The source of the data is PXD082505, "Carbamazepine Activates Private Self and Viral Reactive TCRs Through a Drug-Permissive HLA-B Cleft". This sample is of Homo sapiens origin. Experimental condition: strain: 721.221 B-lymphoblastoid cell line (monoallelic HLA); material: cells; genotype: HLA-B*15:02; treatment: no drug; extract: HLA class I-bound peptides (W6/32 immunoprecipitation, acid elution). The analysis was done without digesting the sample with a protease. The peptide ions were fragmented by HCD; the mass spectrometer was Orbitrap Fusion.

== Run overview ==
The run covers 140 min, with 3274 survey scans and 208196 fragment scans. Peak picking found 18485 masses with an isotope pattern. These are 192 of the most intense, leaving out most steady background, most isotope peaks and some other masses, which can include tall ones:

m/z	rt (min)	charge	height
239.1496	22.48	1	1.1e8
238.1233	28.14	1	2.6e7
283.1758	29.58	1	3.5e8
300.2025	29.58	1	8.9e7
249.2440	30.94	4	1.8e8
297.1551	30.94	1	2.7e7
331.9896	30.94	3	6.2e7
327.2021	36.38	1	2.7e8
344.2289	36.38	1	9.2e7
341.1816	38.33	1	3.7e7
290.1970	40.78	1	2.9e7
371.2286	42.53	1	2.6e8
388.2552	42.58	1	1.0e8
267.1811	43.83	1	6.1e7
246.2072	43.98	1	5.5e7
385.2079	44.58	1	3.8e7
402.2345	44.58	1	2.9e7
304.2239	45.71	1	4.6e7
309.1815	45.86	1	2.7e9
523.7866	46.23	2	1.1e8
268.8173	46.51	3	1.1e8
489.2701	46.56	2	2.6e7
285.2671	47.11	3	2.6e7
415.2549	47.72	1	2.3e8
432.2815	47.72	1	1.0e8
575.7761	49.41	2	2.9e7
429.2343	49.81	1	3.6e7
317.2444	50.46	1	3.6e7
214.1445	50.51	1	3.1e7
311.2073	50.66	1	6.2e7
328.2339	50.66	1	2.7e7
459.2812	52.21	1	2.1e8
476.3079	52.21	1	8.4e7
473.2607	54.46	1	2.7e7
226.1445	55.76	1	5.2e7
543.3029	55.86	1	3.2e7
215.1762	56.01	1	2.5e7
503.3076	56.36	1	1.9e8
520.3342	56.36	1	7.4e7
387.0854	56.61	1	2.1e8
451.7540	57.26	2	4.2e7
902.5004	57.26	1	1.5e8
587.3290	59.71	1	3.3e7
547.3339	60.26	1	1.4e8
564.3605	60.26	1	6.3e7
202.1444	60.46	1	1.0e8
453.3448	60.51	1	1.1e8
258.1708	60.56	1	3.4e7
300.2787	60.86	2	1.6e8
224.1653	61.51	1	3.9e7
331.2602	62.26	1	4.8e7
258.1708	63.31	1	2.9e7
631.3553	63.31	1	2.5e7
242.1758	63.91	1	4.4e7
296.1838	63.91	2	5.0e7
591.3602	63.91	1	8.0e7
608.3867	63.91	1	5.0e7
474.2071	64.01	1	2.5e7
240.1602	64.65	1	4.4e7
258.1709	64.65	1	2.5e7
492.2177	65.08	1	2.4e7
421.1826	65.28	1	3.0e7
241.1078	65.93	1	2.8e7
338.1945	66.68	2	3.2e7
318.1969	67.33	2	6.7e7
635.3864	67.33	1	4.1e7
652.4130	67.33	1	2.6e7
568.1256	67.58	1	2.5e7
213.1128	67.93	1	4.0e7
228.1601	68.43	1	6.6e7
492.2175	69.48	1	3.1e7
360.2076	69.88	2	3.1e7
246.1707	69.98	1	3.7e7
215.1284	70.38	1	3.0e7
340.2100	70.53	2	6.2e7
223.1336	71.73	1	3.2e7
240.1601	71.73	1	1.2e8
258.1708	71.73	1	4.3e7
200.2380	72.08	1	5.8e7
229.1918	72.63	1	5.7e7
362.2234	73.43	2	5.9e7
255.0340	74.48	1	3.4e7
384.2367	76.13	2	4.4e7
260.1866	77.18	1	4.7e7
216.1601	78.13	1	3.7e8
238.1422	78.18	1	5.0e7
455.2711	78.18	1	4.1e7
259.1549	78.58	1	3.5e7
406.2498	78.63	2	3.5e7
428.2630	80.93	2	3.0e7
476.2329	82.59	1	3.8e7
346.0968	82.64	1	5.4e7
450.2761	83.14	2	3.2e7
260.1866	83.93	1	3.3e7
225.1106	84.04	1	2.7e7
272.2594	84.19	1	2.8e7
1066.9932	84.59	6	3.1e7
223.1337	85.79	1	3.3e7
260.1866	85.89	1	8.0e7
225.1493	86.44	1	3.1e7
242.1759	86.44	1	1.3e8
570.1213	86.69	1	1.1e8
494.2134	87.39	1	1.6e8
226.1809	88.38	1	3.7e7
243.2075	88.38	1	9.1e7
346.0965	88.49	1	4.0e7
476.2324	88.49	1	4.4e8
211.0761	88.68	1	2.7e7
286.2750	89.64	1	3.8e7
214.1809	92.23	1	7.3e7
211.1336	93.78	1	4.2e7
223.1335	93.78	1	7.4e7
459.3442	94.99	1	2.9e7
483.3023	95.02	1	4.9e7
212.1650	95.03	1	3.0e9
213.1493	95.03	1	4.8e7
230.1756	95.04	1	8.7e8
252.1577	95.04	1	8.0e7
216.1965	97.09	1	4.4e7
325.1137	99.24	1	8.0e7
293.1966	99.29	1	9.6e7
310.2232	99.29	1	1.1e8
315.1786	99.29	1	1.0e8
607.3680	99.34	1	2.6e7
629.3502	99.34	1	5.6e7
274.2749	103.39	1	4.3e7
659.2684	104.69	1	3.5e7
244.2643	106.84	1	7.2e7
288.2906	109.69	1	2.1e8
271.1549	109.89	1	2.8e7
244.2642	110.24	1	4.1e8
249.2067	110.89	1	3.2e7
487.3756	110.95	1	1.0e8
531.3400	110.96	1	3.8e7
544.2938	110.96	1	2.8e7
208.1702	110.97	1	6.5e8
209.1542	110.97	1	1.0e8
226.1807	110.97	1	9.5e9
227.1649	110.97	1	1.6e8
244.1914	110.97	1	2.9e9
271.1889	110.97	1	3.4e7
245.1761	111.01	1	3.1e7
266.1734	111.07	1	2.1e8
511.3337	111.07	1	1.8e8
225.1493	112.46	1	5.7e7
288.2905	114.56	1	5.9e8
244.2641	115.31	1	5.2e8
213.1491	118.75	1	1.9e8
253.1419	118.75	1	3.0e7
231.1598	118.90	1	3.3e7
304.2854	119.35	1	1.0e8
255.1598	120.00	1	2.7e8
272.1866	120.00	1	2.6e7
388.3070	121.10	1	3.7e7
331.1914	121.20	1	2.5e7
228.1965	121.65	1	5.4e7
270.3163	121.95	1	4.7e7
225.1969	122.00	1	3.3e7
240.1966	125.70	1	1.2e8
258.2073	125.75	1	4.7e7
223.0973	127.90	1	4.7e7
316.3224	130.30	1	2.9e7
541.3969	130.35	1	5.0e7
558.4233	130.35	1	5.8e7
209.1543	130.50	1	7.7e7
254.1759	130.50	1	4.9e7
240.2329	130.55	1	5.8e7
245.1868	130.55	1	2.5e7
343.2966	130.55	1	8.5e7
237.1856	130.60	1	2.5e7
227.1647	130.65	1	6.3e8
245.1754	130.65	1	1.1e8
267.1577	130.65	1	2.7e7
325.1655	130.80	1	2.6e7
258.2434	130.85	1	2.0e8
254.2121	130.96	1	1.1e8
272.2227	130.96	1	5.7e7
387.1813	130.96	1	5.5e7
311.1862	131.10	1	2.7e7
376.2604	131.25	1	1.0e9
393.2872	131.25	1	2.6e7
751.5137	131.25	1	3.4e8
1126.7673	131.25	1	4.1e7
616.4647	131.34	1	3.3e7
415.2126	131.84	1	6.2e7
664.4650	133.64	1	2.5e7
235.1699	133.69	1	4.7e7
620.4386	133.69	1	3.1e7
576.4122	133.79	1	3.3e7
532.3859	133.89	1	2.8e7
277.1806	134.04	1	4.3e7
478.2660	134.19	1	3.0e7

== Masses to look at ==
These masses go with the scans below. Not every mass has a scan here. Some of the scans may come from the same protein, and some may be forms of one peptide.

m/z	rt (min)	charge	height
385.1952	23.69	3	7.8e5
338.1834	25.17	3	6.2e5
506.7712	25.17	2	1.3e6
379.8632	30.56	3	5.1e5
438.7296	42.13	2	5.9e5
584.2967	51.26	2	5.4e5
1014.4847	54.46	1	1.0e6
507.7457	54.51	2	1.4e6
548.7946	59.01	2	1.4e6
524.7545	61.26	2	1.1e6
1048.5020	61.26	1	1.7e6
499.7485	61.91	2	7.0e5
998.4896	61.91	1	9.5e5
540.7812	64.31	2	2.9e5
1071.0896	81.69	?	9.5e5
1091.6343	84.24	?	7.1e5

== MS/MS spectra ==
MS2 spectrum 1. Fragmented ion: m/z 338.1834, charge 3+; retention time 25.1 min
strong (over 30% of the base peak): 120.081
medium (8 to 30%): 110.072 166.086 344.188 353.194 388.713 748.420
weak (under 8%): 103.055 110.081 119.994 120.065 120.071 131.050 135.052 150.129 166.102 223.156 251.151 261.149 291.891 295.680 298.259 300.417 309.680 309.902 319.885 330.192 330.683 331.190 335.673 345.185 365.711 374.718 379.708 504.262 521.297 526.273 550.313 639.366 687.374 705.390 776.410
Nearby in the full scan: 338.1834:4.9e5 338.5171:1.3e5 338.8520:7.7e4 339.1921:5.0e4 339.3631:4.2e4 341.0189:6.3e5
Peptide call: HLRNPSAAF 99%
Source protein: Gamma-glutamylcyclotransferase (GGCT, O75223)
Fragment assignments:
110.072: immonium H
120.081: immonium F
166.086: y1
223.156: a2
251.151: b2
261.149: b4(2+)
309.680: b5(2+)
344.188: b6-18(2+)
353.194: b6(2+)
379.708: b7-18(2+)
388.713: b7(2+)
504.262: b4-17
521.297: b4
687.374: b6-18
705.390: b6
748.420: a7
776.410: b7

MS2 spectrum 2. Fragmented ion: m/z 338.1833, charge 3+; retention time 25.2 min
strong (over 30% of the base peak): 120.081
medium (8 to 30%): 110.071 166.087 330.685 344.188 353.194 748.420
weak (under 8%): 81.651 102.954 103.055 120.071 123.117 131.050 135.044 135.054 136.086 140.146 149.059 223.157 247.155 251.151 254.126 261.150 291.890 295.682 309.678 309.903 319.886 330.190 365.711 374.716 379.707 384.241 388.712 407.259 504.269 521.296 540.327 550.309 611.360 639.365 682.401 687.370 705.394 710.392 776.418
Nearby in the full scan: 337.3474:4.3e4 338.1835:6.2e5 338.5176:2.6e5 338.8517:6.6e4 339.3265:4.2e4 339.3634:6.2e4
The same precursor as scan 1 and at about the same time. Shared peaks include scan 1's b2, b4, b4(2+), b5(2+), b6(2+), b7, b7(2+) and y1.
Peptide call: HLRNPSAAF 99%
Source protein: Gamma-glutamylcyclotransferase (GGCT, O75223)
Fragment assignments:
110.071: immonium H
120.081: immonium F
166.087: y1
223.157: a2
251.151: b2
261.150: b4(2+)
309.678: b5(2+)
344.188: b6-18(2+)
353.194: b6(2+)
379.707: b7-18(2+)
388.712: b7(2+)
504.269: b4-17
521.296: b4
687.370: b6-18
748.420: a7
776.418: b7

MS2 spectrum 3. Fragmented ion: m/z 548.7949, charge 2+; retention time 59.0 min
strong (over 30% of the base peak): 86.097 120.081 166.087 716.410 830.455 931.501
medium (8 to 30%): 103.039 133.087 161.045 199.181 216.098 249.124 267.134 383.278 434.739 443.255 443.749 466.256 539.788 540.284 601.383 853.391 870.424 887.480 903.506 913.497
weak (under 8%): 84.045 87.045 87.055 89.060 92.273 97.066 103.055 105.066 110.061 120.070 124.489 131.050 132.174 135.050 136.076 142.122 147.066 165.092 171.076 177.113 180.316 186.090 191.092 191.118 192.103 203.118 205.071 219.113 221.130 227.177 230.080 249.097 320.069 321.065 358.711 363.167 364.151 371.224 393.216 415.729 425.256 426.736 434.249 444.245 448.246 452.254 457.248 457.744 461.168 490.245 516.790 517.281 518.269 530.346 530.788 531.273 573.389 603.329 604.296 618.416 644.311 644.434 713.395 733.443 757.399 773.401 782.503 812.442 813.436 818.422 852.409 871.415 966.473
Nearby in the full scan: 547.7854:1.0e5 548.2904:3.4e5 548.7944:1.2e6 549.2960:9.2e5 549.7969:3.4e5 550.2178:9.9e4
Peptide call: LLRFADNTF 99%
Source protein: Ras-related protein Rab-35 (RAB35, Q15286)
Fragment assignments:
86.097: immonium L/I
87.055: immonium N
120.081: immonium F
166.087: y1
191.118: int FA-28
199.181: a2
216.098: int NT
219.113: int FA
227.177: b2
249.124: y2-18
267.134: y2
358.711: b6(2+)
363.167: y3-18
364.151: y3-17
383.278: b3
415.729: b7(2+)
457.248: b8-18(2+)
457.744: b8-17(2+)
466.256: b8(2+)
490.245: int RFAD
530.346: b4
539.788: precursor-18(2+)
540.284: precursor-17(2+)
573.389: a5
601.383: b5
716.410: b6
812.442: b7-18
830.455: b7
852.409: y7-18
853.391: y7-17
903.506: a8
913.497: b8-18
931.501: b8
966.473: y8-17

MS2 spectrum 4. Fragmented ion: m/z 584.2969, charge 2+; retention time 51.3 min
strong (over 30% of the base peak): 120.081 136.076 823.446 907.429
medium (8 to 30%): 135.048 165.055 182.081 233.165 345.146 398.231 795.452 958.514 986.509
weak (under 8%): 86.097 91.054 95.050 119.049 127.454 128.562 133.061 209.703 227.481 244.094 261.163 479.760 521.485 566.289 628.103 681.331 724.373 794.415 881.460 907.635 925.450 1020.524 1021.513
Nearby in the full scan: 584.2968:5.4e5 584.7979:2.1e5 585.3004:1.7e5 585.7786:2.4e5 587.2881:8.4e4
Peptide call: FLYRSGVYY 99%
Source protein: Cathepsin S (CTSS, P25774)
Fragment assignments:
86.097: immonium L/I
120.081: immonium F
136.076: immonium Y
182.081: y1
233.165: a2
261.163: b2
345.146: y2
724.373: b6
795.452: a7
823.446: b7
907.429: y7
958.514: a8
986.509: b8
1020.524: y8

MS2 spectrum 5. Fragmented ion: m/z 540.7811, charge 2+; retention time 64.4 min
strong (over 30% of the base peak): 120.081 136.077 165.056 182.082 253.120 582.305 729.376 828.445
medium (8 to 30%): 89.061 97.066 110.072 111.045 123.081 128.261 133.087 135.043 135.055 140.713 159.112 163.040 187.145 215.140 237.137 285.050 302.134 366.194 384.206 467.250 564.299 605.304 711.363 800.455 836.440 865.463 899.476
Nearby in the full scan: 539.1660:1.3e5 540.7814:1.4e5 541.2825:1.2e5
Peptide call: HVFPTFVAY 99%
Source protein: Transmembrane and coiled-coil domain-containing protein 3 (TMCO3, Q6UWJ1)
Fragment assignments:
110.072: immonium H
120.081: immonium F
136.077: immonium Y
182.082: y1
237.137: b2
253.120: y2
366.194: b3-18
384.206: b3
564.299: b5-18
582.305: b5
711.363: b6-18
729.376: b6
800.455: a7
828.445: b7
899.476: b8

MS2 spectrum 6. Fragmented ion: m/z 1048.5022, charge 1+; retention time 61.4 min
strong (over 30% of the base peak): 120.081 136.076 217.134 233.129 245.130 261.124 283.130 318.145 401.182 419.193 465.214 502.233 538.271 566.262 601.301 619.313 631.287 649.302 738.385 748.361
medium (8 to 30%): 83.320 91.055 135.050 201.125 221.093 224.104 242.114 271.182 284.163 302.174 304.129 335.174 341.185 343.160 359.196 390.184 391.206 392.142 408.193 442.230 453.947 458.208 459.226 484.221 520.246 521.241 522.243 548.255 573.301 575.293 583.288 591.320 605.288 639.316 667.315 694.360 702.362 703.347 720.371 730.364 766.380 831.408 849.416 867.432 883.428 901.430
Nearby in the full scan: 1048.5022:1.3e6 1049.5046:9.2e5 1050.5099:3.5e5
Peptide call: FPYGTTVTY 99%
Source protein: Complement receptor type 2 (CR2, P20023)
Fragment assignments:
120.081: immonium F
136.076: immonium Y
217.134: a2
245.130: b2
283.130: y2
284.163: int TTV-18
302.174: int TTV
318.145: int PYG
359.196: int GTTV
408.193: b3
419.193: int PYGT
465.214: b4
520.246: int PYGTT
538.271: a5
548.255: b5-18
566.262: b5
619.313: int PYGTTV
639.316: a6
649.302: b6-18
667.315: b6
738.385: a7
766.380: b7
849.416: b8-18
867.432: b8
883.428: y8-18
901.430: y8

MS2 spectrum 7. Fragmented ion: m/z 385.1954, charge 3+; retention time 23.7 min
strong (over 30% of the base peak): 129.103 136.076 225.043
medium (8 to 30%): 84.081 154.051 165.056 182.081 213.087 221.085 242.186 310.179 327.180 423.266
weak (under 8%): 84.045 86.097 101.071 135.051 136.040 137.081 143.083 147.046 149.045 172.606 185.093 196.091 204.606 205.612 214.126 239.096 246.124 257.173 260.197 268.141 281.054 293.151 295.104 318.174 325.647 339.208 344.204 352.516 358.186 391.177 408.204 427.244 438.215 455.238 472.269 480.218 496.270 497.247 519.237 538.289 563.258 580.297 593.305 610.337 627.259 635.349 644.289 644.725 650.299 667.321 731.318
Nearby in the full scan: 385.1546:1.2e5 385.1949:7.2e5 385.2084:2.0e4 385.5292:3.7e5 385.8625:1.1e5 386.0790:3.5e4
Peptide call: SM[Oxidation]RQPDLKY 99%
Source protein: Zinc finger protein 639 (ZNF639, Q9UID6)
Fragment assignments:
84.045: immonium Q-17
84.081: immonium K-17
86.097: immonium L/I
101.071: immonium Q
136.076: immonium Y
137.081: immonium Y 13C
182.081: y1
196.091: b3(2+)
293.151: y2-17
310.179: y2
318.174: y5(2+)
327.180: b3-64
391.177: b3
423.266: y3
455.238: b4-64
497.247: int RQPD
519.237: b4
538.289: y4
635.349: y5
667.321: b6-64
731.318: b6

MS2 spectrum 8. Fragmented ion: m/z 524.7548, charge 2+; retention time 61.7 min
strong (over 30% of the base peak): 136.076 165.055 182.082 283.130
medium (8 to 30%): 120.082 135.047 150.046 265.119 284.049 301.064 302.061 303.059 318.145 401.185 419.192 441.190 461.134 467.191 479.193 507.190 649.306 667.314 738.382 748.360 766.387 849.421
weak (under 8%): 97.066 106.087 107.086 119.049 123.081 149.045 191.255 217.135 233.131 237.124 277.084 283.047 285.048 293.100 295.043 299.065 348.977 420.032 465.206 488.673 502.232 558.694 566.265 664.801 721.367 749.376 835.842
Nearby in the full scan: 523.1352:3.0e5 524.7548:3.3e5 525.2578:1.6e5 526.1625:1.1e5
The same neutral mass as scan 6, in a different charge state and at about the same time. The peaks in common include that scan's b4, b5, b6, b7 and y2.
Peptide call: FPYGTTVTY 85% / FYVGAEVTY 10%
More than one peptide fits the precursor and some of the fragments.
Source protein: Complement receptor type 2 (CR2, P20023)
Fragment assignments under the best match:
120.082: immonium F
136.076: immonium Y
182.082: y1
217.135: a2
265.119: y2-18
283.130: y2
318.145: int PYG
419.192: int PYGT
465.206: b4
566.265: b5
649.306: b6-18
667.314: b6
738.382: a7
748.360: b7-18
766.387: b7
849.421: b8-18

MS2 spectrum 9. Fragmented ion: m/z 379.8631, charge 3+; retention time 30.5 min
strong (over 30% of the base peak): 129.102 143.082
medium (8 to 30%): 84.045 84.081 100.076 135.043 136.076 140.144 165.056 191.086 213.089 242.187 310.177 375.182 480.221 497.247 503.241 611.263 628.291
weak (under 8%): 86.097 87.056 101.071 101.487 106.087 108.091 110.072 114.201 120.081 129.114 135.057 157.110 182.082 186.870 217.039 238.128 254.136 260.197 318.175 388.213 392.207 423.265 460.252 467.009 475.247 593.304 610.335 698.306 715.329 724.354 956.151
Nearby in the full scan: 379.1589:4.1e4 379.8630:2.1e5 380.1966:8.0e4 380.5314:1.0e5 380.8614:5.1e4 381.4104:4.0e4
Against scan 7, the neutral mass is about 16.00 Da lighter. Shared peaks include that scan's y1, y2, y3 and y5(2+). Moved by the same mass: that scan's b3 to 375.182, b4 to 503.241, b6 to 715.329.
Peptide call: SMRQPDLKY 99%
Source protein: Zinc finger protein 639 (ZNF639, Q9UID6)
Fragment assignments:
84.045: immonium Q-17
84.081: immonium K-17
86.097: immonium L/I
101.071: immonium Q
129.114: immonium R
136.076: immonium Y
182.082: y1
191.086: a2
310.177: y2
318.175: y5(2+)
375.182: b3
423.265: y3
460.252: y7(2+)
475.247: a4
497.247: int RQPD
503.241: b4
715.329: b6

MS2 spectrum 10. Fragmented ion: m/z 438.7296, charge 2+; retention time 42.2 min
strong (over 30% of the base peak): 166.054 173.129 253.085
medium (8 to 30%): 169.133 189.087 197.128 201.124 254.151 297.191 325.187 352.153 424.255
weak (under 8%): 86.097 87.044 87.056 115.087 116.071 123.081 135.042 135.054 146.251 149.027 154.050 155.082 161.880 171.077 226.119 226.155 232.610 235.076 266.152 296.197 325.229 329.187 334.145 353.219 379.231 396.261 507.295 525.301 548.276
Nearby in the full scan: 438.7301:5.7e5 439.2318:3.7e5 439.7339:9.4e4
Peptide call: SLAGPVVSM[Oxidation] 90%
Source protein: WD repeat and HMG-box DNA-binding protein 1 (WDHD1, O75717)
Fragment assignments:
86.097: immonium L/I
155.082: int GP
166.054: y1
169.133: int PV-28
173.129: a2
189.087: y2-64
197.128: int PV
201.124: b2
226.119: int AGP
235.076: y2-18
253.085: y2
254.151: b3-18
296.197: int PVV
325.187: int AGPV
329.187: b4
334.145: y3-18
352.153: y3
353.219: int GPVV
507.295: b6-18
525.301: b6
548.276: y5

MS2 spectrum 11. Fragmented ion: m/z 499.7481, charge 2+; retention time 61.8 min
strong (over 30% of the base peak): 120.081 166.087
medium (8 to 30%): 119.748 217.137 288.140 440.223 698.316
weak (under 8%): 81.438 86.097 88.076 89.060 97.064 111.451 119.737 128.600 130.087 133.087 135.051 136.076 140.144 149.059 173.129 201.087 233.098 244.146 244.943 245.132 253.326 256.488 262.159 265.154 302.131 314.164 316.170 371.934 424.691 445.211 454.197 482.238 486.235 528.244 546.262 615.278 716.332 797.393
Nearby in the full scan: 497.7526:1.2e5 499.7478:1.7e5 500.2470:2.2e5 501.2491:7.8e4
Peptide call: MLAETSTVF 99%
Source protein: Transmembrane protein 70, mitochondrial (TMEM70, Q9BUB7)
Fragment assignments:
86.097: immonium L/I
120.081: immonium F
166.087: y1
201.087: int AE
217.137: a2
245.132: b2
265.154: y2
316.170: b3
445.211: b4
528.244: b5-18
546.262: b5
615.278: b6-18
716.332: b7-18

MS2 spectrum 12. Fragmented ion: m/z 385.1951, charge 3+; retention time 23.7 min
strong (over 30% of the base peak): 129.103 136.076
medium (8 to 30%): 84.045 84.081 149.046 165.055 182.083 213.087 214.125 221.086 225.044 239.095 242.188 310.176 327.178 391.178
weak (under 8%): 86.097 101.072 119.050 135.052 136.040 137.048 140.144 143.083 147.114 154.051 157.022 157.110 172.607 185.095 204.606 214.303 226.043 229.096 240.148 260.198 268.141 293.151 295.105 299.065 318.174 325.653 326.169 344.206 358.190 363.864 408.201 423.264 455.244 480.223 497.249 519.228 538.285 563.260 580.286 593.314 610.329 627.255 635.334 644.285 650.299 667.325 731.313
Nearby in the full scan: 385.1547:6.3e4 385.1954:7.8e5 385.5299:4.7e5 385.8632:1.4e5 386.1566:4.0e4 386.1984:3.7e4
The same precursor as scan 7 and at about the same time. The peaks in common include scan 7's b4, b6, y1, y2, y3, y4, y5 and y5(2+).
Peptide call: SM[Oxidation]RQPDLKY 99%
Source protein: Zinc finger protein 639 (ZNF639, Q9UID6)
Fragment assignments:
84.045: immonium Q-17
84.081: immonium K-17
86.097: immonium L/I
101.072: immonium Q
136.076: immonium Y
182.083: y1
293.151: y2-17
310.176: y2
318.174: y5(2+)
326.169: int PDL
327.178: b3-64
363.864: precursor-64(3+)
391.178: b3
423.264: y3
497.249: int RQPD
519.228: b4
538.285: y4
635.334: y5
731.313: b6

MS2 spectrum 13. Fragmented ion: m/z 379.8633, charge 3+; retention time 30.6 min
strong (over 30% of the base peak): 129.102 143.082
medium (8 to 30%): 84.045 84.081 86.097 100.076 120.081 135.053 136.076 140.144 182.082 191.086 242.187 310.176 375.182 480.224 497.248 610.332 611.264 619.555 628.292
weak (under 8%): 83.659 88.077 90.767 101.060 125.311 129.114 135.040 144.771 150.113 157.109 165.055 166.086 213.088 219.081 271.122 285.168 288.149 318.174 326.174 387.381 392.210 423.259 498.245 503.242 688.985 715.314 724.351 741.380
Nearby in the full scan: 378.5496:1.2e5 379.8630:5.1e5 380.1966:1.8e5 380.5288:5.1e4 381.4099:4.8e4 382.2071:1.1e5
Same precursor as scan 9 and at about the same time. Shared peaks include that scan's b3, b4, b6, y1, y2, y3 and y5(2+).
Peptide call: SMRQPDLKY 99%
Source protein: Zinc finger protein 639 (ZNF639, Q9UID6)
Fragment assignments:
84.045: immonium Q-17
84.081: immonium K-17
86.097: immonium L/I
129.114: immonium R
136.076: immonium Y
182.082: y1
191.086: a2
219.081: b2
310.176: y2
318.174: y5(2+)
326.174: int PDL
375.182: b3
423.259: y3
497.248: int RQPD
503.242: b4
715.314: b6

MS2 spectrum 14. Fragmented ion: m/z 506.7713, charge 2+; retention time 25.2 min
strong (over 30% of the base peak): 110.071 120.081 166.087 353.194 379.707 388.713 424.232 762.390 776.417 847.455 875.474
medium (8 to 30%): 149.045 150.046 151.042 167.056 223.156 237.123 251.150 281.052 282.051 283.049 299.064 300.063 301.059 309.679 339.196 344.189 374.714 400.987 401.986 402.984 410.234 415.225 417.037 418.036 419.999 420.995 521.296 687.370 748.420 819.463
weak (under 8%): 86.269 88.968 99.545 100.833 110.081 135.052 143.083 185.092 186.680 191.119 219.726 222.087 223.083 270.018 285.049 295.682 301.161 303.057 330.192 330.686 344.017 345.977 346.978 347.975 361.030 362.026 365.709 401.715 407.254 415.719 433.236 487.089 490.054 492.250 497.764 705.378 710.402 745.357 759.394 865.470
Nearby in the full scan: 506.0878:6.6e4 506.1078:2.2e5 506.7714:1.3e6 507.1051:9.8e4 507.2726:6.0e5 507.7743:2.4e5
The same neutral mass as scan 2, in a different charge state and at about the same time. Shared peaks include scan 2's b2, b4, b5(2+), b6(2+), b7, b7(2+) and y1.
Peptide call: HLRNPSAAF 99%
Source protein: Gamma-glutamylcyclotransferase (GGCT, O75223)
Fragment assignments:
110.071: immonium H
120.081: immonium F
143.083: int AA
166.087: y1
185.092: int PS
223.156: a2
237.123: y2
251.150: b2
301.161: b5-17(2+)
309.679: b5(2+)
344.189: b6-18(2+)
353.194: b6(2+)
379.707: b7-18(2+)
388.713: b7(2+)
407.254: b3
415.225: b8-18(2+)
415.719: b8-17(2+)
424.232: b8(2+)
492.250: y5
497.764: precursor-18(2+)
521.296: b4
687.370: b6-18
705.378: b6
745.357: y7-17
748.420: a7
759.394: b7-17
762.390: y7
776.417: b7
819.463: a8
847.455: b8
875.474: y8

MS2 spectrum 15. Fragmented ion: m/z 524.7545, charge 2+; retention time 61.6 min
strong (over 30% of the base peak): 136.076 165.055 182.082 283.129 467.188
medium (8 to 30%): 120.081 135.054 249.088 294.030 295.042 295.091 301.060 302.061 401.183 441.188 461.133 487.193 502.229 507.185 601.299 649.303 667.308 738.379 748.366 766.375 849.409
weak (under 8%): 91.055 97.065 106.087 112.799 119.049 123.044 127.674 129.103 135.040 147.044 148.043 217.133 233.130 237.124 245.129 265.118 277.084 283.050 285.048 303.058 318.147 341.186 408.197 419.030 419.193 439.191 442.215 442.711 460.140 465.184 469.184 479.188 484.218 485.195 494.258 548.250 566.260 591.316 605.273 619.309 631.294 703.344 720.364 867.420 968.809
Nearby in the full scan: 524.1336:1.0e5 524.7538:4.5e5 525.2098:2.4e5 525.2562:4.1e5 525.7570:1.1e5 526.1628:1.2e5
Same neutral mass as scan 6, in a different charge state and at about the same time. The peaks in common include scan 6's b2, b3, b5, b6, b7, b8 and y2.
Peptide call: FPYGTTVTY 99%
Source protein: Complement receptor type 2 (CR2, P20023)
Fragment assignments:
120.081: immonium F
136.076: immonium Y
182.082: y1
217.133: a2
245.129: b2
265.118: y2-18
283.129: y2
318.147: int PYG
408.197: b3
419.193: int PYGT
548.250: b5-18
566.260: b5
619.309: int PYGTTV
649.303: b6-18
667.308: b6
738.379: a7
748.366: b7-18
766.375: b7
849.409: b8-18
867.420: b8

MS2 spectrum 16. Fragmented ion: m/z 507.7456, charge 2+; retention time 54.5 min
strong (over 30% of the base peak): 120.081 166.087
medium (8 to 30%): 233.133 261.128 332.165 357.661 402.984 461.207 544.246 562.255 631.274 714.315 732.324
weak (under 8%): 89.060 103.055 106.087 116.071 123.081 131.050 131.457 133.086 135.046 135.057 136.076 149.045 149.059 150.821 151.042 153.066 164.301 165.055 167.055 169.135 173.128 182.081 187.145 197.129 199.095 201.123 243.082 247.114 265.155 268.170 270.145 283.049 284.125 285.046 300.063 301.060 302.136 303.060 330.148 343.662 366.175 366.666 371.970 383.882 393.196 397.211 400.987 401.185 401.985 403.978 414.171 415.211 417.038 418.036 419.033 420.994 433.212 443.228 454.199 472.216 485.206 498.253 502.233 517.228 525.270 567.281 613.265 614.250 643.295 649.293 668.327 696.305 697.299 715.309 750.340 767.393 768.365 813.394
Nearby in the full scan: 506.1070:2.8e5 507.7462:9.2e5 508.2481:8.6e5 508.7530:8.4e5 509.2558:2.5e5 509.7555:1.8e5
Relative to scan 11, this peptide measures about 16.00 Da heavier. Shared peaks include that scan's y1 and y2. Moved by the same mass: scan 11's b2 to 261.128, b3 to 332.165, b4 to 461.207, b5 to 562.255.
Peptide call: M[Oxidation]LAETSTVF 99%
Source protein: Transmembrane protein 70, mitochondrial (TMEM70, Q9BUB7)
Fragment assignments:
120.081: immonium F
166.087: y1
173.128: int TV-28
197.129: b2-64
201.123: int TV
233.133: a2
261.128: b2
265.155: y2
284.125: int AET-18
302.136: int AET
332.165: b3
397.211: b4-64
433.212: a4
461.207: b4
544.246: b5-18
562.255: b5
631.274: b6-18
649.293: b6
732.324: b7-18
750.340: b7

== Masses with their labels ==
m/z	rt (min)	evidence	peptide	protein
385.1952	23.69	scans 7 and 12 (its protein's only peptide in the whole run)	SM[Oxidation]RQPDLKY	ZNF639 (rests on one peptide)
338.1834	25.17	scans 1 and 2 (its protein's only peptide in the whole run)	HLRNPSAAF	GGCT (rests on one peptide)
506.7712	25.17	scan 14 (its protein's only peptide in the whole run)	HLRNPSAAF	GGCT (rests on one peptide)
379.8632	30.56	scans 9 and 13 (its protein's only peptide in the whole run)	SMRQPDLKY	ZNF639 (rests on one peptide)
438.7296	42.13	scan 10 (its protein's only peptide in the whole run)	SLAGPVVSM[Oxidation]	WDHD1 (rests on one peptide)
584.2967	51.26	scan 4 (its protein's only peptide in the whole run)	FLYRSGVYY	CTSS (rests on one peptide)
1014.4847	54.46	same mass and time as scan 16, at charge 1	M[Oxidation]LAETSTVF	TMEM70
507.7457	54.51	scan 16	M[Oxidation]LAETSTVF	TMEM70
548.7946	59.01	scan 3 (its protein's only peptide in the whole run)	LLRFADNTF	RAB35 (rests on one peptide)
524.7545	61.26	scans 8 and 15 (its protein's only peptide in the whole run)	FPYGTTVTY	CR2 (rests on one peptide)
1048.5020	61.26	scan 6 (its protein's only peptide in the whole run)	FPYGTTVTY	CR2 (rests on one peptide)
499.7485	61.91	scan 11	MLAETSTVF	TMEM70
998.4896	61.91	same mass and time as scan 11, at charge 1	MLAETSTVF	TMEM70
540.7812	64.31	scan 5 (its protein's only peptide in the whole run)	HVFPTFVAY	TMCO3 (rests on one peptide)
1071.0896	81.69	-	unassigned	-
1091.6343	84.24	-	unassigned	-